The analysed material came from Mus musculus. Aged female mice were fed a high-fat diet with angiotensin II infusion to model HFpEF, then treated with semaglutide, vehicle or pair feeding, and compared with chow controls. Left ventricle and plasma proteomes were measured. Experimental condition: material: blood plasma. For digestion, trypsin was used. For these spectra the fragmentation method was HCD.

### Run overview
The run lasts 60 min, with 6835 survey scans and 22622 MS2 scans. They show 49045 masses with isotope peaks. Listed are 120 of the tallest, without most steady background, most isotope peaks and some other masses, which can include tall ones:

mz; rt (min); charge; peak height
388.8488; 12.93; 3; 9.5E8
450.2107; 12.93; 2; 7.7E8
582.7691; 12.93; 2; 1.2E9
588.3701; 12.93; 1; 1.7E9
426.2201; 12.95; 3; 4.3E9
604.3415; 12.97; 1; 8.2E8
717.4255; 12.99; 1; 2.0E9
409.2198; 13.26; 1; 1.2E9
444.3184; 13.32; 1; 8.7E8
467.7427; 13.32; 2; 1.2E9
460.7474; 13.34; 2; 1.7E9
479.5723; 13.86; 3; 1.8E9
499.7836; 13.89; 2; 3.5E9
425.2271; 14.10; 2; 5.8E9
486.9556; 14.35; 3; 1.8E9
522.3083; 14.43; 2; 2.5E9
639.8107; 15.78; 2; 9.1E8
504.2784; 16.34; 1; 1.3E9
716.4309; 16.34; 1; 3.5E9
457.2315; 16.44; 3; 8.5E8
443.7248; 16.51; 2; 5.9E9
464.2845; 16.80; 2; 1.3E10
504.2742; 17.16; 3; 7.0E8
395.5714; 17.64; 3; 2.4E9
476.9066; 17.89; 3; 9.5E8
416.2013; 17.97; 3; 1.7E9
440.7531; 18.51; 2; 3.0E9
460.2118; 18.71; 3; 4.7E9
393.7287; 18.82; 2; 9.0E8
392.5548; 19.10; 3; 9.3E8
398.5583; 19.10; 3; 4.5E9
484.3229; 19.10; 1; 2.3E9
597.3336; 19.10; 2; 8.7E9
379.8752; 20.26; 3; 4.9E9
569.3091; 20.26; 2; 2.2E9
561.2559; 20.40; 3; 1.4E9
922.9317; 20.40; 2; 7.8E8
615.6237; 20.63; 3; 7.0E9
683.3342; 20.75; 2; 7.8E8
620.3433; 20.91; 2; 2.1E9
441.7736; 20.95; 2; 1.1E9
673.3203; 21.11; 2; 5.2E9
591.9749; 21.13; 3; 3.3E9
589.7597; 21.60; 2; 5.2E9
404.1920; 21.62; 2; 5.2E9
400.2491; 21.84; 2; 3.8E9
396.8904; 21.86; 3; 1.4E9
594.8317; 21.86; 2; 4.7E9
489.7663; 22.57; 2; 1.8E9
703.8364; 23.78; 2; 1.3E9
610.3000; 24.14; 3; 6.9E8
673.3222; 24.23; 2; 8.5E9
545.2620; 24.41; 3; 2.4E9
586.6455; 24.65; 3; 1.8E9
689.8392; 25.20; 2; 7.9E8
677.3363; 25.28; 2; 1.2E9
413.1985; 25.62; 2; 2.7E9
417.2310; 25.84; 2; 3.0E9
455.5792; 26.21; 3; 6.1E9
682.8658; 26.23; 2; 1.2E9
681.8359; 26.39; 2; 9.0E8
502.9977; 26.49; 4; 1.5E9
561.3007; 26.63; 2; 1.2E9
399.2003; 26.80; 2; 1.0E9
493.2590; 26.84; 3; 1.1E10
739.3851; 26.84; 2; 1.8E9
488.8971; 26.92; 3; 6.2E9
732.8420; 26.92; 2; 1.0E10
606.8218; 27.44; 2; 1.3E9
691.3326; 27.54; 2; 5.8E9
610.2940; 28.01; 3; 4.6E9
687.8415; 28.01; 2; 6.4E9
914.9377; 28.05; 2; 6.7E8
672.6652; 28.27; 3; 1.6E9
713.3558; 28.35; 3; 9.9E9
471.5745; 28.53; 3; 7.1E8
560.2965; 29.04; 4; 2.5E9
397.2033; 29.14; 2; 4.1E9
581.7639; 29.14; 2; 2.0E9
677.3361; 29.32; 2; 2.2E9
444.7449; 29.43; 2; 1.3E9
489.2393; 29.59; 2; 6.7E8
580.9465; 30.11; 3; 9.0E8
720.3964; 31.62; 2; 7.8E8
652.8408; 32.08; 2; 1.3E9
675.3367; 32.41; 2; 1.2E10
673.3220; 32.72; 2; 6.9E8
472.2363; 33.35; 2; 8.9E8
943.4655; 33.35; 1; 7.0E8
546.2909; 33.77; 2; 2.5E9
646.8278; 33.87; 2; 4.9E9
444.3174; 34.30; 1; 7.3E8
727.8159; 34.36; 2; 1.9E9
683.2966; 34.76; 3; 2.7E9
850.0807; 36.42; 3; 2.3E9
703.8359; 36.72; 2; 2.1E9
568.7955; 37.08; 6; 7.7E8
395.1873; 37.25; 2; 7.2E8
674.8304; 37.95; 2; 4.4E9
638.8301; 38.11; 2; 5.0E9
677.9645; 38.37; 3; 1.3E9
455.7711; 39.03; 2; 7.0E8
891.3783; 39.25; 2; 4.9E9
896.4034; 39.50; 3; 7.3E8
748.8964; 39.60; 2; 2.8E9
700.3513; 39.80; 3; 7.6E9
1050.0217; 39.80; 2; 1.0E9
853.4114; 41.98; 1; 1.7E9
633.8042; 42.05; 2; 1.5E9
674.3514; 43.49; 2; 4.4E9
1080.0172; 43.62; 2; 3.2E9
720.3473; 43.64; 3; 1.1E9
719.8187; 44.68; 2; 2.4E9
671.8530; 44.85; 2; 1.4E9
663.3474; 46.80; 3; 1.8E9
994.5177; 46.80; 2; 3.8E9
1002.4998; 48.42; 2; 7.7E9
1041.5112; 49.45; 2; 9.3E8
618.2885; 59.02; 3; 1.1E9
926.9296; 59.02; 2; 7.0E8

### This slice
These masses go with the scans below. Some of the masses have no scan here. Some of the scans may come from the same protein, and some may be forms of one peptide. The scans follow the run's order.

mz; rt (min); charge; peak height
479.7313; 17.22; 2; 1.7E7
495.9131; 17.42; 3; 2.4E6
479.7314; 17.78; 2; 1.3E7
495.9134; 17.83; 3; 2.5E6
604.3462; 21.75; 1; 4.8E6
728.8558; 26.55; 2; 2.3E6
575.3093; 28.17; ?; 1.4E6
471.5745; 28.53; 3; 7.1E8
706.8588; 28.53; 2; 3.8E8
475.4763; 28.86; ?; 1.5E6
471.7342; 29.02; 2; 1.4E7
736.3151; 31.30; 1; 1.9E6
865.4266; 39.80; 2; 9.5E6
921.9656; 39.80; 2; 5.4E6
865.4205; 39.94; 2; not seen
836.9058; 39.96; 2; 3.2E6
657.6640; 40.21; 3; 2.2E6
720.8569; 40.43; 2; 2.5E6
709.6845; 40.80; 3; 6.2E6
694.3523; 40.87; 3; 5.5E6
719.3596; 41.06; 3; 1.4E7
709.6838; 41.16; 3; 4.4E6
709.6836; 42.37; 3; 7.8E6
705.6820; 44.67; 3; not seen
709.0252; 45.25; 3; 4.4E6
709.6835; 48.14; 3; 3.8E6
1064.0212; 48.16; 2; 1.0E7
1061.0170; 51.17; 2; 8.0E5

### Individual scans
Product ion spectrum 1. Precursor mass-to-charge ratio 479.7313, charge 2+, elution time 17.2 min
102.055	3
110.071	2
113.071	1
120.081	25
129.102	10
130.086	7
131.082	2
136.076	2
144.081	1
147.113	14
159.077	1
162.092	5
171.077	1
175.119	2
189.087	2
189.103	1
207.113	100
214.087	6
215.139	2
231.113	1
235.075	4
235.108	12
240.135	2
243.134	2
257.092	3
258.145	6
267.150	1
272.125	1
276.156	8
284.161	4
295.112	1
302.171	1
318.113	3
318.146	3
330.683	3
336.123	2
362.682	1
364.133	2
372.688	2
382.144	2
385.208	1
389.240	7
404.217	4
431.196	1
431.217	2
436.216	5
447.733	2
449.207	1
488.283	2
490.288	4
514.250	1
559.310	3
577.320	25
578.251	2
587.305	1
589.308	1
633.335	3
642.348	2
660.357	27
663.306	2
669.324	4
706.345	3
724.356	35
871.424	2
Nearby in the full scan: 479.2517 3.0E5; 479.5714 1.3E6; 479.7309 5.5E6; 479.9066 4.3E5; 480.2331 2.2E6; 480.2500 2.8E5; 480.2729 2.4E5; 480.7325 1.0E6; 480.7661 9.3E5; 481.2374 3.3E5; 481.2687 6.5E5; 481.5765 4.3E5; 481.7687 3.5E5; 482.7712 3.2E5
Possible sequences:
#1 SFM(+15.99)STLEK (prob. 99%)
Source protein: Apolipoprotein A-IV (Apoa4, P06728)
Peak identities:
imm E 102.055
imm F 120.081
y1-H2O 129.102
y1-NH3 130.086
y1 147.113
int ST-H2O 171.077
int ST 189.087
a2 207.113
int TL 215.139
int M(+15.99)S 235.075
b2 235.108
int LE 243.134
y2-H2O 258.145
y2 276.156
int STL-H2O 284.161
int FM(+15.99) 295.112
int STL 302.171
int M(+15.99)ST-H2O 318.113
b3-CH4SO 318.146
y6-CH4SO^2 330.683
int M(+15.99)ST 336.123
y6^2 362.682
b3-H2O 364.133
b3 382.144
y3 389.240
y7-CH4SO^2 404.217
int STLE 431.217
y7^2 436.216
p-CH4SO^2 447.733
int M(+15.99)STL 449.207
y4 490.288
y5-H2O 559.310
y5 577.320
y6-CH4SO 660.357
y6-H2O 706.345
y6 724.356
y7 871.424

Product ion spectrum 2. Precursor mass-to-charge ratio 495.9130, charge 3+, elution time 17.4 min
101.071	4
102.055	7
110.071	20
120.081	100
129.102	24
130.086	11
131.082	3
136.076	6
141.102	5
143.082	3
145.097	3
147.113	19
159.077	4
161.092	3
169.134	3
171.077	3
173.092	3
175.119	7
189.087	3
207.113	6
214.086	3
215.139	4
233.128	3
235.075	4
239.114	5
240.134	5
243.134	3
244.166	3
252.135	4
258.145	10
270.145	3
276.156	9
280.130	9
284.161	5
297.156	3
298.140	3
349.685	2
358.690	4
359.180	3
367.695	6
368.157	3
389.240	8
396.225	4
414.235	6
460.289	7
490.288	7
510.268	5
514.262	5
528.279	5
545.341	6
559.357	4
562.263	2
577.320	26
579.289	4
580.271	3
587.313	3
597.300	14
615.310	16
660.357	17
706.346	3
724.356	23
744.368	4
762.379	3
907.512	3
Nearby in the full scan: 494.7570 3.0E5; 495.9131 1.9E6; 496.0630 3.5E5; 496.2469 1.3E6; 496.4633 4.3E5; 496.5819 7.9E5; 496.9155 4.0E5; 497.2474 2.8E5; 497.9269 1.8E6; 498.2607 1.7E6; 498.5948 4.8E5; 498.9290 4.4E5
Compared with scan 1, the neutral mass is about 527.27 Da heavier. The peaks in common include that scan's y1, y2, y3, y4, y5 and y6. Shifted by that mass: that scan's b2 to 762.379 (b6 here).
Possible sequences:
#1 (+57.02)-EKVNSFM(+15.99)STLEK (prob. 55%)
#2 EK(+57.02)VNSFM(+15.99)STLEK (prob. 10%)
#3 E(+57.02)KVNSFM(+15.99)STLEK (prob. 5%)
Source protein: Apolipoprotein A-IV (Apoa4, P06728), if the peptide is right
Peak identities (top candidate):
imm E 102.055
imm F 120.081
y1-H2O 129.102
y1-NH3 130.086
y1 147.113
a1 159.077
int ST-CO 161.092
int ST-H2O 171.077
int ST 189.087
int TL 215.139
int M(+15.99)S 235.075
int LE 243.134
y2-H2O 258.145
y2 276.156
b2-H2O 297.156
b2-NH3 298.140
y3 389.240
b3-H2O 396.225
b3 414.235
y4 490.288
b4-H2O 510.268
b4 528.279
y5 577.320
a5 587.313
b5-H2O 597.300
b5 615.310
y6-CH4SO 660.357
y6-H2O 706.346
y6 724.356
b6-H2O 744.368
b6 762.379

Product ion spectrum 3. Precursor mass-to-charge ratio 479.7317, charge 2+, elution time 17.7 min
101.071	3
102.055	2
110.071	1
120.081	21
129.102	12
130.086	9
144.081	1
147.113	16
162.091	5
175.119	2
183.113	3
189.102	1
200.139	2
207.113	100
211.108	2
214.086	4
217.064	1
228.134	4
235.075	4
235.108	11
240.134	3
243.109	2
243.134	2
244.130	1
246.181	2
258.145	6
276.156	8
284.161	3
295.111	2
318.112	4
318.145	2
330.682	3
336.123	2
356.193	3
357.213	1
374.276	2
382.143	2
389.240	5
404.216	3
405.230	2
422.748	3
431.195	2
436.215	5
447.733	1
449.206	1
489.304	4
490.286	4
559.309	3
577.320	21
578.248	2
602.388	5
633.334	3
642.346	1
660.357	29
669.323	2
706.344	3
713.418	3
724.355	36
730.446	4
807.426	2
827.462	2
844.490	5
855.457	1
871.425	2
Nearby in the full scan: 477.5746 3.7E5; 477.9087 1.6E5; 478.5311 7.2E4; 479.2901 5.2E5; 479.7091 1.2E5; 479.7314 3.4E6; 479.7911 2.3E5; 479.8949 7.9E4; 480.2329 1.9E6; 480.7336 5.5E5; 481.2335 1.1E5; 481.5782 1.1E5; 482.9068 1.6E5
Same precursor as scan 1. Shared peaks include that scan's y1, y2, y3, y4, y5, y6, y7 and y7^2.
Possible sequences:
#1 SFM(+15.99)STLEK (prob. 99%)
Source protein: Apolipoprotein A-IV (Apoa4, P06728)
Peak identities:
imm E 102.055
imm F 120.081
y1-H2O 129.102
y1-NH3 130.086
y1 147.113
a2 207.113
int M(+15.99)S-H2O 217.064
int M(+15.99)S 235.075
b2 235.108
int LE 243.134
y2-H2O 258.145
y2 276.156
int FM(+15.99) 295.111
int M(+15.99)ST-H2O 318.112
b3-CH4SO 318.145
int M(+15.99)ST 336.123
b3 382.143
y3 389.240
y7-CH4SO^2 404.216
y7^2 436.215
p-CH4SO^2 447.733
int M(+15.99)STL 449.206
y4 490.286
y5-H2O 559.309
y5 577.320
y6-CH4SO 660.357
y6-H2O 706.344
y6 724.355
y7-CH4SO 807.426
y7 871.425

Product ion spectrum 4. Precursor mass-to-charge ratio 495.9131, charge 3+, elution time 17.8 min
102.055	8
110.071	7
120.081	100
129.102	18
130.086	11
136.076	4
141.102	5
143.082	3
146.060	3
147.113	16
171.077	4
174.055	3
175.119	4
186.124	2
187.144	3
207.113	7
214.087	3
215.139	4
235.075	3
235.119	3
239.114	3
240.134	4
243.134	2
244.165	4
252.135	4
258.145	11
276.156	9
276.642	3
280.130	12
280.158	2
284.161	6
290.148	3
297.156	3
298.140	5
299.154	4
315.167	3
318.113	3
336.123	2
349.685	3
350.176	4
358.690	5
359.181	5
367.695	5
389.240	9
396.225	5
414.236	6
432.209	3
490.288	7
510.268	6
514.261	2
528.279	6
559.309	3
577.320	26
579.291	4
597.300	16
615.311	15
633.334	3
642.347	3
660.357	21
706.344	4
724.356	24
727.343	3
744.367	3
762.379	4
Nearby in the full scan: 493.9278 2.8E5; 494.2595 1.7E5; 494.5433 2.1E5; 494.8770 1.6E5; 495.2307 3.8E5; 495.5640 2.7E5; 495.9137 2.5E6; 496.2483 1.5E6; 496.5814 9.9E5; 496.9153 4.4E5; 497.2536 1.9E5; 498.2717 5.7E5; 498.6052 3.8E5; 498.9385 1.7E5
Against scan 3, this peptide measures about 527.27 Da heavier. Shared peaks include scan 3's y1, y2, y3, y4, y5 and y6. Moved by the same mass: scan 3's b2 to 762.379 (b6 here).
Possible sequences:
#1 (+57.02)-EKVNSFM(+15.99)STLEK (prob. 60%)
#2 EK(+57.02)VNSFM(+15.99)STLEK (prob. 10%)
Source protein: Apolipoprotein A-IV (Apoa4, P06728), if the peptide is right
Peak identities (top candidate):
imm E 102.055
imm F 120.081
y1-H2O 129.102
y1-NH3 130.086
y1 147.113
int TL-CO 187.144
int TL 215.139
int M(+15.99)S 235.075
int LE 243.134
y2-H2O 258.145
y2 276.156
y5-H2O^2 280.158
b2-H2O 297.156
b2-NH3 298.140
b5-H2O^2 299.154
b2 315.167
int M(+15.99)ST-H2O 318.113
int M(+15.99)ST 336.123
y3 389.240
b3-H2O 396.225
b3 414.236
y4 490.288
b4-H2O 510.268
b4 528.279
y5-H2O 559.309
y5 577.320
b5-H2O 597.300
b5 615.311
y6-CH4SO 660.357
y6-H2O 706.344
y6 724.356
b6-H2O 744.367
b6 762.379

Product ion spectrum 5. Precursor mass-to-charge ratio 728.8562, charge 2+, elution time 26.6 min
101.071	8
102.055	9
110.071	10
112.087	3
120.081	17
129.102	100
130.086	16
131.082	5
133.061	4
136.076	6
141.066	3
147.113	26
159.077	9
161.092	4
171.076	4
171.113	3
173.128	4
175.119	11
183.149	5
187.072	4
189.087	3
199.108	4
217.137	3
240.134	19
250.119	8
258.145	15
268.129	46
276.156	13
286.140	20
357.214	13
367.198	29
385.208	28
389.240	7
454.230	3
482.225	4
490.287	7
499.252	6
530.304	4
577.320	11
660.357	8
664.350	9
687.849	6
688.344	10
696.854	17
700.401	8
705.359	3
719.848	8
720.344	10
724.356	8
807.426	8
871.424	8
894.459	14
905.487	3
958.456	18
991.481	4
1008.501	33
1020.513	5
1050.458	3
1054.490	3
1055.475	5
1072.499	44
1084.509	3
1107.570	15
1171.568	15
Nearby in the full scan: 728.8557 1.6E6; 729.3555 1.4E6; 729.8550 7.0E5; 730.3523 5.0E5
Against scan 3, the neutral mass is about 498.25 Da heavier. Shared peaks include scan 3's y1, y2, y3, y4, y5, y6 and y7.
Possible sequences:
#1 (+27.99)-EKVNSFM(+15.99)STLEK (prob. 80%)
#2 EK(+27.99)VNSFM(+15.99)STLEK (prob. 10%)
Source protein: Apolipoprotein A-IV (Apoa4, P06728)
Peak identities (top candidate):
imm E 102.055
imm F 120.081
y1-H2O 129.102
y1-NH3 130.086
y1 147.113
int ST-CO 161.092
int ST-H2O 171.076
int ST 189.087
a2 258.145
b2-H2O 268.129
y2 276.156
b2 286.140
a3 357.214
b3-H2O 367.198
b3 385.208
y3 389.240
b4-NH3 482.225
y4 490.287
b4 499.252
y5 577.320
y6-CH4SO 660.357
p-CH4SO^2 696.854
p-H2O^2 719.848
p-NH3^2 720.344
y6 724.356
y7-CH4SO 807.426
y7 871.424
y8-CH4SO 894.459
y8 958.456
y9-CH4SO 1008.501
b9-H2O 1050.458
y9-H2O 1054.490
y9-NH3 1055.475
y9 1072.499
y10-CH4SO 1107.570
y10 1171.568

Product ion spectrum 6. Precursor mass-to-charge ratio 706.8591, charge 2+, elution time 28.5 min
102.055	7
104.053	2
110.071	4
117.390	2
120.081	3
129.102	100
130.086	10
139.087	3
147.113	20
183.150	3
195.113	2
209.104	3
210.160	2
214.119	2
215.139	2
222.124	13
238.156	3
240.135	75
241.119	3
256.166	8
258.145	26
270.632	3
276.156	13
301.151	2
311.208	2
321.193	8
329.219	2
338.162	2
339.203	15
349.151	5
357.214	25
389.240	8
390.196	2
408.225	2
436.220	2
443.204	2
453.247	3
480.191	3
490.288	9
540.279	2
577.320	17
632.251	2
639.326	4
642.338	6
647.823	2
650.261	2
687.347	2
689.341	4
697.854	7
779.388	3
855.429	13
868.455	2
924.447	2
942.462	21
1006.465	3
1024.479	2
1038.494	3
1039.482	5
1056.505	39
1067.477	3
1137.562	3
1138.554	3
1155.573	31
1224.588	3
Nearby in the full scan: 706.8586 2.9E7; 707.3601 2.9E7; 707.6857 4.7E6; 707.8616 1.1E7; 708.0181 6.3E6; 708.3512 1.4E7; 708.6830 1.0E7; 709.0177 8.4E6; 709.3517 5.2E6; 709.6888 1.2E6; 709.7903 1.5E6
Relative to scan 3, the neutral mass is about 454.25 Da heavier. Shared peaks include that scan's y1, y2, y3, y4 and y5.
Possible sequences:
#1 EKVNSFMSTLEK (prob. 99%)
Source protein: Apolipoprotein A-IV (Apoa4, P06728)
Peak identities:
a1 102.055
imm M 104.053
imm F 120.081
y1-H2O 129.102
y1-NH3 130.086
y1 147.113
int VN 214.119
int TL 215.139
b2-H2O 240.135
b2-NH3 241.119
b2 258.145
y2 276.156
int VNS 301.151
a3 329.219
b3-H2O 339.203
int NSF 349.151
b3 357.214
y3 389.240
b4-H2O 453.247
int NSFM 480.191
y4 490.288
b5-H2O 540.279
y5 577.320
y11^2 642.338
b6-H2O 687.347
p-H2O^2 697.854
y7 855.429
y8-H2O 924.447
y8 942.462
b9-H2O 1006.465
b9 1024.479
y9-H2O 1038.494
y9-NH3 1039.482
y9 1056.505
b10 1137.562
y10-NH3 1138.554
y10 1155.573

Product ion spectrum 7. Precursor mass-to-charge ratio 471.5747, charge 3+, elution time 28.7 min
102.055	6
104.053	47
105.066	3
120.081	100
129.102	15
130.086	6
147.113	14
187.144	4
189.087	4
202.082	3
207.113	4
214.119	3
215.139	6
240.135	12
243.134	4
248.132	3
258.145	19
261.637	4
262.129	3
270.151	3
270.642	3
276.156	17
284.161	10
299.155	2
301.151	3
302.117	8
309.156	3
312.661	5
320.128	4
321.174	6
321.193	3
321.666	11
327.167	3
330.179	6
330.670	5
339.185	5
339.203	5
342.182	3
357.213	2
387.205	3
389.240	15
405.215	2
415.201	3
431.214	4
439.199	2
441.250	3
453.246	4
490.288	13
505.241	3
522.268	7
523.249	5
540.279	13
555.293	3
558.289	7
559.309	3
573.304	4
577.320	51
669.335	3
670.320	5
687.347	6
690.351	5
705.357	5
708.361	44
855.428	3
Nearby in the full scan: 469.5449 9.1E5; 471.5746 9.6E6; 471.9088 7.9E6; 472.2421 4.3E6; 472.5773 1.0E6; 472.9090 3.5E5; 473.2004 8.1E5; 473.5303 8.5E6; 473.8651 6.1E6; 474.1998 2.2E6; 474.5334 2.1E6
Same neutral mass as scan 6, in a different charge state and at about the same time. The peaks in common include scan 6's b2, b3, y1, y2, y3, y4, y5 and y7.
Possible sequences:
#1 EKVNSFMSTLEK (prob. 99%)
Source protein: Apolipoprotein A-IV (Apoa4, P06728)
Peak identities:
a1 102.055
imm M 104.053
imm F 120.081
y1-H2O 129.102
y1-NH3 130.086
y1 147.113
int TL-CO 187.144
int ST 189.087
int NS 202.082
int VN 214.119
int TL 215.139
b2-H2O 240.135
int LE 243.134
b2 258.145
b5-H2O^2 270.642
y2 276.156
int VNS 301.151
int MST-H2O 302.117
int MST 320.128
b3-H2O 339.203
b3 357.213
y3 389.240
int STLE 431.214
b4-H2O 453.246
y4 490.288
b5-H2O 540.279
b5 558.289
y5-H2O 559.309
y5 577.320
b6-H2O 687.347
y6-H2O 690.351
b6 705.357
y6 708.361
y7 855.428

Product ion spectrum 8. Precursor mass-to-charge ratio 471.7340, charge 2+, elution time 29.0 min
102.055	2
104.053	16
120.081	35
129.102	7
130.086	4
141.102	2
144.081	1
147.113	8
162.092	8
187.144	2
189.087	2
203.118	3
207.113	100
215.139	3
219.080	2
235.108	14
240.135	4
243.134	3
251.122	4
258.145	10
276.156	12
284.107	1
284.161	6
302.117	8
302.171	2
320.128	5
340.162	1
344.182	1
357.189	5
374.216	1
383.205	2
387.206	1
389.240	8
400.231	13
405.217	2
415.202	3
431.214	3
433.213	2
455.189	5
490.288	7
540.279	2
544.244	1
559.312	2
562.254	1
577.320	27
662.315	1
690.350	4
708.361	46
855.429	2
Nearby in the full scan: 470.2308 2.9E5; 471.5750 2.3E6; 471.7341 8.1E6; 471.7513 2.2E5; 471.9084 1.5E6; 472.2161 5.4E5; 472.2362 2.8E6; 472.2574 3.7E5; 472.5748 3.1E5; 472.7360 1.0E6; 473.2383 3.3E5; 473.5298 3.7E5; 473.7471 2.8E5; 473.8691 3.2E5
Compared with scan 1, the neutral mass is about 15.99 Da lighter. Recurring here: scan 1's b2, y1, y2, y3, y4 and y5. Moved by the same mass: that scan's y6 to 708.361, y7 to 855.429.
Possible sequences:
#1 SFMSTLEK (prob. 99%)
Source protein: Apolipoprotein A-IV (Apoa4, P06728)
Peak identities:
imm E 102.055
imm M 104.053
imm F 120.081
y1-H2O 129.102
y1-NH3 130.086
y1 147.113
int TL-CO 187.144
int ST 189.087
a2 207.113
int TL 215.139
int MS 219.080
b2 235.108
int LE 243.134
y2-H2O 258.145
y2 276.156
int STL-H2O 284.161
int MST-H2O 302.117
int STL 302.171
int MST 320.128
int TLE 344.182
y3 389.240
int STLE 431.214
int MSTL 433.213
y4 490.288
y5-H2O 559.312
y5 577.320
y6-H2O 690.350
y6 708.361
y7 855.429

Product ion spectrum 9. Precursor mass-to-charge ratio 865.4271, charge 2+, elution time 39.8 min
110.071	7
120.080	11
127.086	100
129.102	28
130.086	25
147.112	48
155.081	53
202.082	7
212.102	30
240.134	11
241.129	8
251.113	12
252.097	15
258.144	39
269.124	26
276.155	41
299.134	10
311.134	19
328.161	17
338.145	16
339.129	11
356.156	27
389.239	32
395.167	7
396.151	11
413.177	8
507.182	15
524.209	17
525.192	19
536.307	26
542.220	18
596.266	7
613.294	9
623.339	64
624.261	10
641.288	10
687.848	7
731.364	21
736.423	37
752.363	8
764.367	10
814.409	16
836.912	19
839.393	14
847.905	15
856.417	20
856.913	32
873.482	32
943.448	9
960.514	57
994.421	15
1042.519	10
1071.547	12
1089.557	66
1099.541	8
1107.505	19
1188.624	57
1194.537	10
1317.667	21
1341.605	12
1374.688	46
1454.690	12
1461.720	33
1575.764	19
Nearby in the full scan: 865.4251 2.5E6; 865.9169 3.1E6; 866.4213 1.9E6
Possible sequences:
#1 GPNSGEVESHLSFLEK (prob. 99%)
Source protein: Apolipoprotein A-IV (Apoa4, P06728)
Peak identities:
imm H 110.071
imm F 120.080
a2 127.086
y1-H2O 129.102
y1-NH3 130.086
y1 147.112
b2 155.081
int NS 202.082
int PN 212.102
a3 241.129
b3-H2O 251.113
b3-NH3 252.097
y2-H2O 258.144
b3 269.124
y2 276.155
int PNS 299.134
a4 328.161
b4-H2O 338.145
b4-NH3 339.129
b4 356.156
y3 389.239
b5-H2O 395.167
b5-NH3 396.151
b5 413.177
b6-H2O 524.209
b6-NH3 525.192
y4 536.307
b6 542.220
a7 613.294
y5 623.339
b7-NH3 624.261
b7 641.288
y12^2 687.848
y13^2 731.364
y6 736.423
y15^2 836.912
p-H2O^2 856.417
p-NH3^2 856.913
y7 873.482
y8 960.514
b10 994.421
y9-H2O 1071.547
y9 1089.557
b11 1107.505
y10 1188.624
b12 1194.537
y11 1317.667
b13 1341.605
y12 1374.688
b14 1454.690
y13 1461.720
y14 1575.764

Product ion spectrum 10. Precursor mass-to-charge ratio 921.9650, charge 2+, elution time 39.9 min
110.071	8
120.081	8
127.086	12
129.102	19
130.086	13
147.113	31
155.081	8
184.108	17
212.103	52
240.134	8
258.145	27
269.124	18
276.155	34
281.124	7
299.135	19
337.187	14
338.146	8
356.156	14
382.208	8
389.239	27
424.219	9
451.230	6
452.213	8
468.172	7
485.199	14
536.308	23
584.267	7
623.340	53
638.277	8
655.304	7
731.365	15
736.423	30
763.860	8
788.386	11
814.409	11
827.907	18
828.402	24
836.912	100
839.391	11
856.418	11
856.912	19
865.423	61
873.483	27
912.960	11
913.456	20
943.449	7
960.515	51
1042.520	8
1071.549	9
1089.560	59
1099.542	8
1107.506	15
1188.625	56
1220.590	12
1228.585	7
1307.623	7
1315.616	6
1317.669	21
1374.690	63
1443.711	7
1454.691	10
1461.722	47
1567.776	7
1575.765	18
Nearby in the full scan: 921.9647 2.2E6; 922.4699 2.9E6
Compared with scan 9, this peptide measures about 113.08 Da heavier. The two peak together, so the shorter may have broken off the longer in the ion source. Shared peaks include scan 9's y9, y10, y11, y12, y13, y13^2, y14 and y15^2. Moved by the same mass: scan 9's b3 to 382.208 (b4 here), b6 to 655.304 (b7 here), b10 to 1107.506 (b11 here), b11 to 1220.590 (b12 here), b12 to 1307.623 (b13 here).
Possible sequences:
#1 LGPNSGEVESHLSFLEK (prob. 99%)
Source protein: Apolipoprotein A-IV (Apoa4, P06728)
Peak identities:
imm H 110.071
imm F 120.081
int GP-CO 127.086
y1-H2O 129.102
y1-NH3 130.086
y1 147.113
int GP 155.081
int PN-CO 184.108
int PN 212.103
y2-H2O 258.145
int GPN 269.124
y2 276.155
int PNS-H2O 281.124
int PNS 299.135
int GPNS 356.156
b4 382.208
y3 389.239
b5-H2O 451.230
b5-NH3 452.213
int PNSGE 485.199
y4 536.308
int PNSGEV 584.267
y5 623.340
b7-NH3 638.277
b7 655.304
y13^2 731.365
y6 736.423
y14^2 788.386
y15-H2O^2 827.907
y15-NH3^2 828.402
y15^2 836.912
y16-H2O^2 856.418
y16-NH3^2 856.912
y16^2 865.423
y7 873.483
p-H2O^2 912.960
p-NH3^2 913.456
y8 960.515
y9-H2O 1071.549
y9 1089.560
b11 1107.506
y10 1188.625
b12 1220.590
b13 1307.623
y11 1317.669
y12 1374.690
y13-H2O 1443.711
b14 1454.691
y13 1461.722
b15 1567.776
y14 1575.765

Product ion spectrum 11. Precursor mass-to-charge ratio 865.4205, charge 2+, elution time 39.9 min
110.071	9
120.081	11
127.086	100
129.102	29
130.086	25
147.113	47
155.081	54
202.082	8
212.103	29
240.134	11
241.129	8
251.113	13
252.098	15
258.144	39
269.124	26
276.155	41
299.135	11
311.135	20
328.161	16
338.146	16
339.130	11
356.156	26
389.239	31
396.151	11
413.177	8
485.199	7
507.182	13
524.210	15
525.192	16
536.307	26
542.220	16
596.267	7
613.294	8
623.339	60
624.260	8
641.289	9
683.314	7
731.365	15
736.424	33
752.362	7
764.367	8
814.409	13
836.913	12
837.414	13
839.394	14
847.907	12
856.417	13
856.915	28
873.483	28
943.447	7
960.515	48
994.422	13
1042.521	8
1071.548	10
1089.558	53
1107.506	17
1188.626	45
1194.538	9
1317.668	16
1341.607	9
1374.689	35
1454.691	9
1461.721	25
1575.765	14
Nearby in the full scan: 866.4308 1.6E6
The same precursor as scan 9 and at about the same time. Shared peaks include scan 9's y9, y10, y11, y12, y13, y13^2, y14 and y15^2.
Possible sequences:
#1 GPNSGEVESHLSFLEK (prob. 99%)
Source protein: Apolipoprotein A-IV (Apoa4, P06728)
Peak identities:
imm H 110.071
imm F 120.081
a2 127.086
y1-H2O 129.102
y1-NH3 130.086
y1 147.113
b2 155.081
int NS 202.082
int PN 212.103
a3 241.129
b3-H2O 251.113
b3-NH3 252.098
y2-H2O 258.144
b3 269.124
y2 276.155
int PNS 299.135
a4 328.161
b4-H2O 338.146
b4-NH3 339.130
b4 356.156
y3 389.239
b5-NH3 396.151
b5 413.177
int PNSGE 485.199
b6-H2O 524.210
b6-NH3 525.192
y4 536.307
b6 542.220
a7 613.294
y5 623.339
b7-NH3 624.260
b7 641.289
y13^2 731.365
y6 736.424
y15^2 836.913
y15^2 isotope 837.414
p-H2O^2 856.417
p-NH3^2 856.915
y7 873.483
y8 960.515
b10 994.422
y9-H2O 1071.548
y9 1089.558
b11 1107.506
y10 1188.626
b12 1194.538
y11 1317.668
b13 1341.607
y12 1374.689
b14 1454.691
y13 1461.721
y14 1575.765

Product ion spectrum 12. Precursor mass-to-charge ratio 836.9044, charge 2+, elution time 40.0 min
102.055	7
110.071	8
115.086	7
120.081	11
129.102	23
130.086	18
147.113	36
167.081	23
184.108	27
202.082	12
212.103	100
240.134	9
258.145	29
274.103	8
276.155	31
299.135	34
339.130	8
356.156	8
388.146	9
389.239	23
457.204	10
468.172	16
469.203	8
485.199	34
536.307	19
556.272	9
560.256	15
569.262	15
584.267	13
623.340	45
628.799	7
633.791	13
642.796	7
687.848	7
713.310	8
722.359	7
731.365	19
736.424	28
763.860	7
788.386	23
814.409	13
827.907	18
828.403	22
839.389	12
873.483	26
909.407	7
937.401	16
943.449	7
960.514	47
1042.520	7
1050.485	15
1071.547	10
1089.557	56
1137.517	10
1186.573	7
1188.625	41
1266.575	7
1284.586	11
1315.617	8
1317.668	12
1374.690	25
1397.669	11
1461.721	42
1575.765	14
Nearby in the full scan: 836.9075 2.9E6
Against scan 11, the neutral mass is about 57.03 Da lighter. The peaks in common include scan 11's y8, y9, y10, y11, y12, y13, y13^2 and y14. Shifted by that mass: that scan's b6 to 485.199 (b5 here), b7 to 584.267 (b6 here), b10 to 937.401 (b9 here), b11 to 1050.485 (b10 here), b12 to 1137.517 (b11 here).
Possible sequences:
#1 PNSGEVESHLSFLEK (prob. 90%)
Source protein: Apolipoprotein A-IV (Apoa4, P06728)
Peak identities:
imm E 102.055
imm H 110.071
imm F 120.081
y1-H2O 129.102
y1-NH3 130.086
y1 147.113
a2 184.108
int NS 202.082
b2 212.103
y2-H2O 258.145
int SGE 274.103
y2 276.155
b3 299.135
b4-NH3 339.130
b4 356.156
int NSGE 388.146
y3 389.239
a5 457.204
b5-NH3 468.172
b9^2 469.203
b5 485.199
y4 536.307
a6 556.272
b11-H2O^2 560.256
b11^2 569.262
b6 584.267
y5 623.340
b12-H2O^2 633.791
b12^2 642.796
y12^2 687.848
b7 713.310
y13-H2O^2 722.359
y13^2 731.365
y6 736.424
b14^2 763.860
y14^2 788.386
p-H2O^2 827.907
p-NH3^2 828.403
y7 873.483
a9 909.407
b9 937.401
y8 960.514
b10 1050.485
y9-H2O 1071.547
y9 1089.557
b11 1137.517
y10 1188.625
b12-H2O 1266.575
b12 1284.586
y11 1317.668
y12 1374.690
b13 1397.669
y13 1461.721
y14 1575.765

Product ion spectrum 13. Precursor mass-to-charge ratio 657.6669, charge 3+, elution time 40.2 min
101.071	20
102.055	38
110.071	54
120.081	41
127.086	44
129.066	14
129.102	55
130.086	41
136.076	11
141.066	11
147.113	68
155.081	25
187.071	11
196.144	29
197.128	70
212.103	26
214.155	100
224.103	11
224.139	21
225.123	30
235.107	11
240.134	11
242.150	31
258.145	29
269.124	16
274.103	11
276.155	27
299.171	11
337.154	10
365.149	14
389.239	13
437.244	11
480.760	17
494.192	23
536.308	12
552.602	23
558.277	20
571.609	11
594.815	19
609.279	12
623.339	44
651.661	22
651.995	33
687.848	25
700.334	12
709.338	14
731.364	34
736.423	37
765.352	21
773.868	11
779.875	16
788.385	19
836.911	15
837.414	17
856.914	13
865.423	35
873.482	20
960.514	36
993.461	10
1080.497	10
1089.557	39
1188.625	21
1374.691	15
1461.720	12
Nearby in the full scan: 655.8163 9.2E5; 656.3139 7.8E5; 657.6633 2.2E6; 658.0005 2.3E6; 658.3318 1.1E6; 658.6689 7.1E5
Against scan 10, this peptide measures about 128.06 Da heavier. Shared peaks include that scan's y9, y10, y12, y13, y13^2, y14^2, y15^2 and y16^2.
Possible sequences:
#1 QLGPNSGEVESHLSFLEK (prob. 99%)
Source protein: Apolipoprotein A-IV (Apoa4, P06728)
Peak identities:
a1 101.071
imm E 102.055
imm H 110.071
imm F 120.081
int GP-CO 127.086
y1-H2O 129.102
y1-NH3 130.086
y1 147.113
int GP 155.081
int GE 187.071
int PN 212.103
a2 214.155
b2-H2O 224.139
b2-NH3 225.123
int SF 235.107
b2 242.150
y2-H2O 258.145
int GPN 269.124
int SGE 274.103
y2 276.155
b3 299.171
y3 389.239
y7^2 437.244
y8^2 480.760
y4 536.308
y15^3 558.277
y10^2 594.815
b12-H2O^2 609.279
y5 623.339
p-H2O^3 651.661
p-NH3^3 651.995
y12^2 687.848
b14-H2O^2 709.338
y13^2 731.364
y6 736.423
b8-H2O 765.352
y14-NH3^2 779.875
y14^2 788.385
y15^2 836.911
y15^2 isotope 837.414
y16-NH3^2 856.914
y16^2 865.423
y7 873.482
y8 960.514
b10-H2O 993.461
b11-H2O 1080.497
y9 1089.557
y10 1188.625
y12 1374.691
y13 1461.720

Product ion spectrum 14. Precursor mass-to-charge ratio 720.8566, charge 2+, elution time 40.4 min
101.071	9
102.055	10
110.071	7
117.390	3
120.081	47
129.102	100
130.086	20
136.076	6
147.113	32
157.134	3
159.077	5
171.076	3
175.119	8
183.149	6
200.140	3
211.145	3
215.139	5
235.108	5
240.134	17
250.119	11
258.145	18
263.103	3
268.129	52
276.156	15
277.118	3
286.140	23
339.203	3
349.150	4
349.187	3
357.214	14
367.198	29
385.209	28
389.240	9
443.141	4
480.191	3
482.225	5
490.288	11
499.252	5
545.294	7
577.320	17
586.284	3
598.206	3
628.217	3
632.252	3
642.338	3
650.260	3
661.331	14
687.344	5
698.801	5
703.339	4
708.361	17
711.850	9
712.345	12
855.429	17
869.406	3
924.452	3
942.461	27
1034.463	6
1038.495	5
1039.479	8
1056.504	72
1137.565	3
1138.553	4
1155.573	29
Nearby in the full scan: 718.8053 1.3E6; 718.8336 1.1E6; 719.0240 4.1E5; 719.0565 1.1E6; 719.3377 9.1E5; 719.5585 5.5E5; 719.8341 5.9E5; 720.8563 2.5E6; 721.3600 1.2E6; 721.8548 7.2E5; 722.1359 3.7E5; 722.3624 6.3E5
Against scan 6, the neutral mass is about 27.99 Da heavier. Shared peaks include that scan's y3, y4, y5, y7, y8, y9, y10 and y11^2. Moved by the same mass: that scan's b2 to 286.140, b3 to 385.209.
Possible sequences:
#1 (+27.99)-EKVNSFMSTLEK (prob. 85%)
Source protein: Apolipoprotein A-IV (Apoa4, P06728)
Peak identities:
imm E 102.055
imm F 120.081
y1-H2O 129.102
y1-NH3 130.086
y1 147.113
int TL 215.139
int SF 235.108
a2 258.145
b2-H2O 268.129
y2 276.156
b2 286.140
int NSF 349.150
a3 357.214
b3-H2O 367.198
b3 385.209
y3 389.240
int NSFM 480.191
b4-NH3 482.225
y4 490.288
b4 499.252
y5 577.320
b5 586.284
y11^2 642.338
y6 708.361
p-H2O^2 711.850
p-NH3^2 712.345
y7 855.429
y8-H2O 924.452
y8 942.461
b9-H2O 1034.463
y9-H2O 1038.495
y9-NH3 1039.479
y9 1056.504
y10-H2O 1137.565
y10-NH3 1138.553
y10 1155.573

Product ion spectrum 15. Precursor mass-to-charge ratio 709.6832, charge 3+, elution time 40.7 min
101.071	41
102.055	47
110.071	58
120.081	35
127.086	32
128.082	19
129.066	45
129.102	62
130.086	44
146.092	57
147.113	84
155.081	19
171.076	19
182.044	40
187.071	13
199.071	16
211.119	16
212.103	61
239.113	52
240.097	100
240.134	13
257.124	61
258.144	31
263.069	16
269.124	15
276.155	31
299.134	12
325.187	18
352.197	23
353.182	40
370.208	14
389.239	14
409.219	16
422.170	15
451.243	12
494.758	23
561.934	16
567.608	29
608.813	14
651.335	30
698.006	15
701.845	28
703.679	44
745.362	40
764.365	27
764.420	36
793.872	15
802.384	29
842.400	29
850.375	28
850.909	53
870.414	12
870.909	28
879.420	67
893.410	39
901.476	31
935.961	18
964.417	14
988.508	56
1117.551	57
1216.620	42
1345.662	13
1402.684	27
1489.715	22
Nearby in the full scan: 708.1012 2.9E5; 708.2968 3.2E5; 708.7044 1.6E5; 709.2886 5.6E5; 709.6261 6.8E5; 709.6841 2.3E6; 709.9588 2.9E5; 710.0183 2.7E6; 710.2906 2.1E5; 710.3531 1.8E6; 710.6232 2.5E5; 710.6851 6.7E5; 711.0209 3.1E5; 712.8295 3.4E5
Against scan 13, the neutral mass is about 156.05 Da heavier. Shared peaks include scan 13's y1, y2 and y3.
Possible sequences:
#1 QQLGPNSGEVESHLS(+27.99)FLEK (prob. 90%)
Source protein: Apolipoprotein A-IV (Apoa4, P06728)
Peak identities:
a1 101.071
imm E 102.055
imm H 110.071
imm F 120.081
int GP-CO 127.086
y1-H2O 129.102
y1-NH3 130.086
y1 147.113
int GP 155.081
int GE 187.071
int PN 212.103
b2-H2O 239.113
b2-NH3 240.097
b2 257.124
y2-H2O 258.144
int GPN 269.124
y2 276.155
int PNS 299.134
b3-H2O 352.197
b3-NH3 353.182
b3 370.208
y3 389.239
b4-H2O 409.219
y7^2 451.243
y8^2 494.758
y10^2 608.813
y5 651.335
y12^2 701.845
p-H2O^3 703.679
y13^2 745.362
b8-H2O 764.365
y6 764.420
y14-NH3^2 793.872
y14^2 802.384
y15-NH3^2 842.400
y15^2 850.909
y16-H2O^2 870.414
y16-NH3^2 870.909
y16^2 879.420
b9-H2O 893.410
y7 901.476
y17^2 935.961
y8 988.508
y9 1117.551
y10 1216.620
y11 1345.662
y12 1402.684
y13 1489.715

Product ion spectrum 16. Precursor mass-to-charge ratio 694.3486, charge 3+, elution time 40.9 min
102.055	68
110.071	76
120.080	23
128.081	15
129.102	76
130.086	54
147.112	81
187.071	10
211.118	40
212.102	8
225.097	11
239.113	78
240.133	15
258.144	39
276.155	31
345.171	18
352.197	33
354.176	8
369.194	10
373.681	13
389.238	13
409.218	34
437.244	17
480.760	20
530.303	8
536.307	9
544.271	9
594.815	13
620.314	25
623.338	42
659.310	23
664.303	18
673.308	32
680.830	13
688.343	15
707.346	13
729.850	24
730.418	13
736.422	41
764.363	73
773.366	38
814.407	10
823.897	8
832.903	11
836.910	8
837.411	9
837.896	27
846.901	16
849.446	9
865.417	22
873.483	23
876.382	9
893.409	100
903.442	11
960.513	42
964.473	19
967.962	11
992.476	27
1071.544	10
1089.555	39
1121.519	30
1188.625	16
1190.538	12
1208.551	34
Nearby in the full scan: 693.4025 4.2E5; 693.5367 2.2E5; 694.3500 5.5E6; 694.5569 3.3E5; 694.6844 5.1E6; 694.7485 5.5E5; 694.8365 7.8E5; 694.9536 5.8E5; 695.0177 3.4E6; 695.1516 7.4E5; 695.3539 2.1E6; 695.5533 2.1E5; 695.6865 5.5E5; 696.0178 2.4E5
Possible sequences: no reliable match

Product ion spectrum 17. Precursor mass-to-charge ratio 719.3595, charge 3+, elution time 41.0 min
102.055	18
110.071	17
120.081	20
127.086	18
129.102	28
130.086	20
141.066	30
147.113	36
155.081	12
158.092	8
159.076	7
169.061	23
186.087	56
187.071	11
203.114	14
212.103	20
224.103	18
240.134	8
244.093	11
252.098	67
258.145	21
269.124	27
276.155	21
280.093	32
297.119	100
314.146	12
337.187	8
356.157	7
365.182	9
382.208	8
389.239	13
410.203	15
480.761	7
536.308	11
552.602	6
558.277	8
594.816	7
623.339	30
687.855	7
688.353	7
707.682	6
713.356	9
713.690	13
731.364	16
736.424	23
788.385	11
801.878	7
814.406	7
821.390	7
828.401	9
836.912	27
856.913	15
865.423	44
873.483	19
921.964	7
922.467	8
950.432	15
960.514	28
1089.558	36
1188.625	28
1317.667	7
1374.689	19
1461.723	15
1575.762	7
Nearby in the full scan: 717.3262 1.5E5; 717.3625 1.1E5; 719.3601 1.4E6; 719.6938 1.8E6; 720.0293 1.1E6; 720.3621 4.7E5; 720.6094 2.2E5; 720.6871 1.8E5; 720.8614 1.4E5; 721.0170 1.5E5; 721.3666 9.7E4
Relative to scan 15, this peptide measures about 29.03 Da heavier. The peaks in common include scan 15's y1, y2 and y3. Moved by the same mass, divided by the ion's charge: scan 15's y11 to 1374.689 (y12 here), y15^2 to 865.423 (y16^2 here).
Possible sequences:
#1 (+57.02)-QQLGPNSGEVESHLSFLEK (prob. 80%)
Source protein: Apolipoprotein A-IV (Apoa4, P06728), if the peptide is right
Peak identities:
imm E 102.055
imm H 110.071
imm F 120.081
int GP-CO 127.086
y1-H2O 129.102
y1-NH3 130.086
y1 147.113
int GP 155.081
a1 158.092
int GE-CO 159.076
int GE-H2O 169.061
b1 186.087
int GE 187.071
int PN 212.103
y2-H2O 258.145
int GPN 269.124
y2 276.155
b2-NH3 297.119
b2 314.146
int GPNS 356.157
int LGPN 382.208
y3 389.239
b3-NH3 410.203
y8^2 480.761
y4 536.308
y10^2 594.816
y5 623.339
y12^2 687.855
y12^2 isotope 688.353
p-H2O^3 713.356
p-NH3^3 713.690
y13^2 731.364
y6 736.424
y14^2 788.385
b15-H2O^2 801.878
b8-H2O 821.390
y15-NH3^2 828.401
y15^2 836.912
y16-NH3^2 856.913
y16^2 865.423
y7 873.483
y17^2 921.964
y17^2 isotope 922.467
b9-H2O 950.432
y8 960.514
y9 1089.558
y10 1188.625
y11 1317.667
y12 1374.689
y13 1461.723
y14 1575.762

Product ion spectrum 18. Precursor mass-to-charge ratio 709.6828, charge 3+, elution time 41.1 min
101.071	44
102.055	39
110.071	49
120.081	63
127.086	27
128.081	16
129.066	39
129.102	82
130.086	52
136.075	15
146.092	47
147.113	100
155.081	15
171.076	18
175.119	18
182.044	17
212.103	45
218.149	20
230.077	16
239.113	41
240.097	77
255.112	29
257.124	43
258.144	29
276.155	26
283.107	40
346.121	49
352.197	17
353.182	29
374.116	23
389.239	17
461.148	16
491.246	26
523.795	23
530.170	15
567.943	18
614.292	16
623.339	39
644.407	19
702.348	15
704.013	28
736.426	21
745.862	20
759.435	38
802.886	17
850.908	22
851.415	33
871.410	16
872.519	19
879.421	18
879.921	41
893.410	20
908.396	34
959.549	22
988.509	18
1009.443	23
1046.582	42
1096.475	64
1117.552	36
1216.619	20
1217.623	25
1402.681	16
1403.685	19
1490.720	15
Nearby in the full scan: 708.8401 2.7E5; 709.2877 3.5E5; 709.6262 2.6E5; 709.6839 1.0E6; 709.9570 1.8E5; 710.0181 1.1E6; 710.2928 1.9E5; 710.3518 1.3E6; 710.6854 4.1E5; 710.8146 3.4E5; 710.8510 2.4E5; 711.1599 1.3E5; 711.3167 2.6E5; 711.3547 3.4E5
Same precursor as scan 15 and at about the same time. A modification may sit on another residue here, which would move the fragments between the two sites. Shared peaks include that scan's y2, y3, y8, y9, y10, y12, y15^2 and y16^2.
Possible sequences:
#1 QQLGPNSGEVES(+27.99)HLSFLEK (prob. 90%)
Source protein: Apolipoprotein A-IV (Apoa4, P06728)
Peak identities:
a1 101.071
imm E 102.055
imm H 110.071
imm F 120.081
int GP-CO 127.086
y1-H2O 129.102
y1-NH3 130.086
y1 147.113
int GP 155.081
int PN 212.103
b2-H2O 239.113
b2-NH3 240.097
b2 257.124
y2-H2O 258.144
y2 276.155
b3-H2O 352.197
b3-NH3 353.182
y3 389.239
y5 623.339
p-NH3^3 704.013
y6 736.426
y15^2 850.908
y15^2 isotope 851.415
y16^2 879.421
b9-H2O 893.410
y8 988.509
y9 1117.552
y10 1216.619
y10 isotope 1217.623
y12 1402.681
y12 isotope 1403.685

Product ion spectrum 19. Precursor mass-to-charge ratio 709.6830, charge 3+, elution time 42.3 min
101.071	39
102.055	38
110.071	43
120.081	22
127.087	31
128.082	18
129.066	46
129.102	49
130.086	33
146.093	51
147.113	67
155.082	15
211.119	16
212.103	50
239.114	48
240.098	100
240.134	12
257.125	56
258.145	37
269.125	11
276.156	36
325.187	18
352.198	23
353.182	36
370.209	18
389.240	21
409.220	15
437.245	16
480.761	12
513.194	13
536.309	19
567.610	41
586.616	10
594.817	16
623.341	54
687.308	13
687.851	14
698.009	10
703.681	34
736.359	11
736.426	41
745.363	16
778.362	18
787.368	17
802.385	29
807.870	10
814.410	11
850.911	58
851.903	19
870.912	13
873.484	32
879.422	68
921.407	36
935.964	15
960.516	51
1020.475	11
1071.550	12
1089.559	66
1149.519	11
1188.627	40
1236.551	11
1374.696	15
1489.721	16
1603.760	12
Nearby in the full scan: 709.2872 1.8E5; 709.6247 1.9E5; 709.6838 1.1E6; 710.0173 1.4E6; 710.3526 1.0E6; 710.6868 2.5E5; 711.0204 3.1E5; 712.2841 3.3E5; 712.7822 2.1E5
Same precursor as scan 18. A modification may sit on another residue here, which would move the fragments between the two sites. Shared peaks include that scan's b2, y1, y2, y3, y5, y6, y15^2 and y16^2.
Possible sequences:
#1 QQLGPNS(+27.99)GEVESHLSFLEK (prob. 90%)
Source protein: Apolipoprotein A-IV (Apoa4, P06728)
Peak identities:
a1 101.071
imm E 102.055
imm H 110.071
imm F 120.081
int GP-CO 127.087
y1-H2O 129.102
y1-NH3 130.086
y1 147.113
int GP 155.082
int PN 212.103
b2-H2O 239.114
b2-NH3 240.098
b2 257.125
y2-H2O 258.145
int GPN 269.125
y2 276.156
b3-H2O 352.198
b3-NH3 353.182
b3 370.209
y3 389.240
b4-H2O 409.220
y7^2 437.245
y8^2 480.761
int PNS(+27.99)GE 513.194
y4 536.309
y16^3 586.616
y10^2 594.817
y5 623.341
b13-H2O^2 687.308
y12^2 687.851
p-H2O^3 703.681
y13-H2O^2 736.359
y6 736.426
y13^2 745.363
b15-H2O^2 787.368
y14^2 802.385
y15^2 850.911
y16-NH3^2 870.912
y7 873.484
y16^2 879.422
b9-H2O 921.407
y17^2 935.964
y8 960.516
b10-H2O 1020.475
y9-H2O 1071.550
y9 1089.559
b11-H2O 1149.519
y10 1188.627
b12-H2O 1236.551
y12 1374.696
y13 1489.721
y14 1603.760

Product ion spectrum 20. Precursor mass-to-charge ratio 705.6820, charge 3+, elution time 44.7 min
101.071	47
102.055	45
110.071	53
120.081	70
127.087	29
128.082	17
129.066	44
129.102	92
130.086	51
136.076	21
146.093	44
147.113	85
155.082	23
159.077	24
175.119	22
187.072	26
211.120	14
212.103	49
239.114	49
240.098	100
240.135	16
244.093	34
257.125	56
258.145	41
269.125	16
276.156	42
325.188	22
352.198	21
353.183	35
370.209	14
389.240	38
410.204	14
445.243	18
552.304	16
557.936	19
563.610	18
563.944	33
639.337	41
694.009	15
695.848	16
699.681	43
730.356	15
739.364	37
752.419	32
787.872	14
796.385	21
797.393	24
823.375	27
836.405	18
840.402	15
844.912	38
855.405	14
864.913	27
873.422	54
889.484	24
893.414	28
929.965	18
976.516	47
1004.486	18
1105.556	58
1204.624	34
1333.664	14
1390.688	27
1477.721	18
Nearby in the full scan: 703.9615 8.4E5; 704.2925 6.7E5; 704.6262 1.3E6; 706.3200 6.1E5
Possible sequences: not identified

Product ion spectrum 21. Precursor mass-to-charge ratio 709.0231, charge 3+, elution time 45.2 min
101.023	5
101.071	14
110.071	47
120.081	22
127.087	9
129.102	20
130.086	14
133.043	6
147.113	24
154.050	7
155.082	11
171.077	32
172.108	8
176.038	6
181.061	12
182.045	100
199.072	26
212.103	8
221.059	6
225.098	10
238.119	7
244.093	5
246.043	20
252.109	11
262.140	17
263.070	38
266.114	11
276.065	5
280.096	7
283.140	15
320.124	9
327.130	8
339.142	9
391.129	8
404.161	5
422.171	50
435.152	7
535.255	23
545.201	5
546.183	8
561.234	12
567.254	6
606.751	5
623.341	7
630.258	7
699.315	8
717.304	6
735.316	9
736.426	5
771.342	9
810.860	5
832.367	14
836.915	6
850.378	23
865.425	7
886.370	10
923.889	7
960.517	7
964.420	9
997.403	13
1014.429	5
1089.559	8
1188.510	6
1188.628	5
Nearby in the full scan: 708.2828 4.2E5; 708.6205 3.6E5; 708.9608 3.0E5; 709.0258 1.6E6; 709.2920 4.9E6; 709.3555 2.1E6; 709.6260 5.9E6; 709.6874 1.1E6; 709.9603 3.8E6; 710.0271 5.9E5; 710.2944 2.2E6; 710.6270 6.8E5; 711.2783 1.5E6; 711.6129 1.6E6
Against scan 18, this peptide measures about 1.98 Da lighter. The peaks in common include scan 18's y1, y5 and y6.
Possible sequences:
#1 (+26.02)-QQLGPNSGEVESHLSFLEK (prob. 90%)
Source protein: Apolipoprotein A-IV (Apoa4, P06728)
Peak identities:
imm Q 101.071
imm H 110.071
imm F 120.081
a1 127.087
y1-H2O 129.102
y1-NH3 130.086
y1 147.113
b1 155.082
b2-NH3 266.114
b2 283.140
y5 623.341
y6 736.426
y15^2 836.915
y16^2 865.425
y8 960.517
y9 1089.559
y10 1188.628

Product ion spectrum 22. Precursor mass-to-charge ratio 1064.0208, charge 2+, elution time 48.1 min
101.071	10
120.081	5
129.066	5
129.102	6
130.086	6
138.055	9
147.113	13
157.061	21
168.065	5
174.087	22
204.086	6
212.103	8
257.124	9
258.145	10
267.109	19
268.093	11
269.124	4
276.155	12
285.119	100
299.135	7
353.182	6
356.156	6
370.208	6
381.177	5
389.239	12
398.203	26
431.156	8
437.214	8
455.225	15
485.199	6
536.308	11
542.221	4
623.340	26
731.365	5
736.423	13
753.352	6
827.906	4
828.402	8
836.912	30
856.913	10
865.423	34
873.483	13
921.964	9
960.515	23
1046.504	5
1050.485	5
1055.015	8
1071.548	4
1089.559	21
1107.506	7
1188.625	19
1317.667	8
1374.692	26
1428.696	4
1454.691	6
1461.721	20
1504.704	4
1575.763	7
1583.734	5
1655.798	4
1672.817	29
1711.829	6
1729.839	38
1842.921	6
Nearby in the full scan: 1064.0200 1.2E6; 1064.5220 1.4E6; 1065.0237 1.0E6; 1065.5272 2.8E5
Same neutral mass as scan 19, at another charge, but 6 min later. A modification may sit on another residue here, which would move the fragments between the two sites. The peaks in common include scan 19's y4, y5, y6, y7, y8, y9, y10 and y12.
Possible sequences:
#1 (+27.99)-QQLGPNSGEVESHLSFLEK (prob. 80%)
Source protein: Apolipoprotein A-IV (Apoa4, P06728), if the peptide is right
Peak identities:
imm Q 101.071
imm F 120.081
a1 129.066
y1-H2O 129.102
y1-NH3 130.086
y1 147.113
b1 157.061
int PN 212.103
a2 257.124
y2-H2O 258.145
b2-H2O 267.109
b2-NH3 268.093
int GPN 269.124
y2 276.155
b2 285.119
int PNS 299.135
int GPNS 356.156
a3 370.208
b3-NH3 381.177
y3 389.239
b3 398.203
b4-H2O 437.214
b4 455.225
int PNSGE 485.199
y4 536.308
y5 623.340
y13^2 731.365
y6 736.423
b7 753.352
y15-H2O^2 827.906
y15-NH3^2 828.402
y15^2 836.912
y16-NH3^2 856.913
y16^2 865.423
y7 873.483
y17^2 921.964
y8 960.515
p-H2O^2 1055.015
y9-H2O 1071.548
y9 1089.559
y10 1188.625
y11 1317.667
y12 1374.692
y13 1461.721
b14 1504.704
y14 1575.763
y15-NH3 1655.798
y15 1672.817
y16-H2O 1711.829
y16 1729.839
y17 1842.921

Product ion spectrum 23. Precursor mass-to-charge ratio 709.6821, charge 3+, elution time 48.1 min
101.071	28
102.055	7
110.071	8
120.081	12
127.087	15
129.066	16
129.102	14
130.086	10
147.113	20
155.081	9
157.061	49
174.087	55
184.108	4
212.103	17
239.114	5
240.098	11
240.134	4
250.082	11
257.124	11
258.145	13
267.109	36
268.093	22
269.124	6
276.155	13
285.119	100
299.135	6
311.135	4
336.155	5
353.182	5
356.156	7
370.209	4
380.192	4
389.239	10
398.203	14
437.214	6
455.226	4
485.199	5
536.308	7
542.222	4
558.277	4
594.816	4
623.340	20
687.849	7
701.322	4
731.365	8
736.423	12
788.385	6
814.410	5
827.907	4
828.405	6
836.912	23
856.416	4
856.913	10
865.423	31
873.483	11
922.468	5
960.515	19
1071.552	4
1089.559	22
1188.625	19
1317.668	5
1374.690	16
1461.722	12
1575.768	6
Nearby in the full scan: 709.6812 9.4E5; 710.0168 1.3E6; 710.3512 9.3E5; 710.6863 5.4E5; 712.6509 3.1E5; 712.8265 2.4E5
The same precursor as scan 18, but 7 min later. A modification may sit on another residue here, which would move the fragments between the two sites. Shared peaks include scan 18's y1, y2, y3, y5 and y6.
Possible sequences:
#1 (+27.99)-QQLGPNSGEVESHLSFLEK (prob. 85%)
Source protein: Apolipoprotein A-IV (Apoa4, P06728)
Peak identities:
imm Q 101.071
imm E 102.055
imm H 110.071
imm F 120.081
int GP-CO 127.087
a1 129.066
y1-H2O 129.102
y1-NH3 130.086
y1 147.113
int GP 155.081
b1 157.061
int PN-CO 184.108
int PN 212.103
a2 257.124
y2-H2O 258.145
b2-H2O 267.109
b2-NH3 268.093
int GPN 269.124
y2 276.155
b2 285.119
int PNS 299.135
int GPNS 356.156
a3 370.209
b3-H2O 380.192
y3 389.239
b3 398.203
b4-H2O 437.214
b4 455.226
int PNSGE 485.199
y4 536.308
y10^2 594.816
y5 623.340
y12^2 687.849
y13^2 731.365
y6 736.423
y14^2 788.385
y15-H2O^2 827.907
y15-NH3^2 828.405
y15^2 836.912
y16-H2O^2 856.416
y16-NH3^2 856.913
y16^2 865.423
y7 873.483
y8 960.515
y9-H2O 1071.552
y9 1089.559
y10 1188.625
y11 1317.668
y12 1374.690
y13 1461.722
y14 1575.768

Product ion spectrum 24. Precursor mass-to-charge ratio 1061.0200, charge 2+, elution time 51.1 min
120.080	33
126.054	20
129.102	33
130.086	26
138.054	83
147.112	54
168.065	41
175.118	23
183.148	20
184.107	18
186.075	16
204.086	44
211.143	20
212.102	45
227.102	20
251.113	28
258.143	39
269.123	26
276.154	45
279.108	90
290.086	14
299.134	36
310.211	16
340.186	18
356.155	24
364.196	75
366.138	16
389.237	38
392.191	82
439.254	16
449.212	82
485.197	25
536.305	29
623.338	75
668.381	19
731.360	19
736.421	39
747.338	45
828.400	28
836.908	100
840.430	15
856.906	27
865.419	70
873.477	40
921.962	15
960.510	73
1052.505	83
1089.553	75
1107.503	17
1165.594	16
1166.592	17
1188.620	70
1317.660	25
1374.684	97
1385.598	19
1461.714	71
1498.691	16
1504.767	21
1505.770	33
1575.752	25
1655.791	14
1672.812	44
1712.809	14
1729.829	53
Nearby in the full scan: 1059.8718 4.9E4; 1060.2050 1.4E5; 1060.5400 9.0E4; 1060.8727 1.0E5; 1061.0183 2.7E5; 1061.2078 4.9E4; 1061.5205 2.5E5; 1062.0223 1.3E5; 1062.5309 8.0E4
Possible sequences: unassigned

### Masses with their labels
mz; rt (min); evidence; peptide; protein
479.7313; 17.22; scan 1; SFM(+15.99)STLEK; Apoa4
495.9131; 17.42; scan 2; (+57.02)-EKVNSFM(+15.99)STLEK (uncertain); Apoa4, if the peptide is right
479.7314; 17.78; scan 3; SFM(+15.99)STLEK; Apoa4
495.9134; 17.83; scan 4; (+57.02)-EKVNSFM(+15.99)STLEK (uncertain); Apoa4, if the peptide is right
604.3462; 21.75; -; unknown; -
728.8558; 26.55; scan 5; (+27.99)-EKVNSFM(+15.99)STLEK (site uncertain); Apoa4
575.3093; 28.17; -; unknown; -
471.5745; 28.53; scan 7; EKVNSFMSTLEK; Apoa4
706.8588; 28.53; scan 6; EKVNSFMSTLEK; Apoa4
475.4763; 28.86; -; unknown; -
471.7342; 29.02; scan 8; SFMSTLEK; Apoa4
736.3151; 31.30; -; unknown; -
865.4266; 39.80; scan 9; GPNSGEVESHLSFLEK; Apoa4
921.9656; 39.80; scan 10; LGPNSGEVESHLSFLEK; Apoa4
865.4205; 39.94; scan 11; GPNSGEVESHLSFLEK; Apoa4
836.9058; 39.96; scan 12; PNSGEVESHLSFLEK; Apoa4
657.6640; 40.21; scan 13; QLGPNSGEVESHLSFLEK; Apoa4
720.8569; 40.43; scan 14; (+27.99)-EKVNSFMSTLEK; Apoa4
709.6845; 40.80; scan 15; QQLGPNSGEVESHLS(+27.99)FLEK; Apoa4
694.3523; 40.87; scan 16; unknown; -
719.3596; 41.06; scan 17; (+57.02)-QQLGPNSGEVESHLSFLEK (uncertain); Apoa4, if the peptide is right
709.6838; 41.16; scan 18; QQLGPNSGEVES(+27.99)HLSFLEK; Apoa4
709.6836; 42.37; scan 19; QQLGPNS(+27.99)GEVESHLSFLEK; Apoa4
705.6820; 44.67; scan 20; unknown; -
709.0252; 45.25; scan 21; (+26.02)-QQLGPNSGEVESHLSFLEK; Apoa4
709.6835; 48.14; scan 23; (+27.99)-QQLGPNSGEVESHLSFLEK; Apoa4
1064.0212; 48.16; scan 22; (+27.99)-QQLGPNSGEVESHLSFLEK (uncertain); Apoa4, if the peptide is right
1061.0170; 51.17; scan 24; unknown; -

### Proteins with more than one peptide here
- Scans 1, 3, 5, 6, 7, 8, 9, 10, 11, 12, 13, 14, 15, 18, 19, 21 and 23: 7 peptides of Apolipoprotein A-IV (Apoa4, P06728). These scans cover residues 327-345 and 349-360 of its 395 residues. Scans 2, 4, 17 and 22 may belong here too.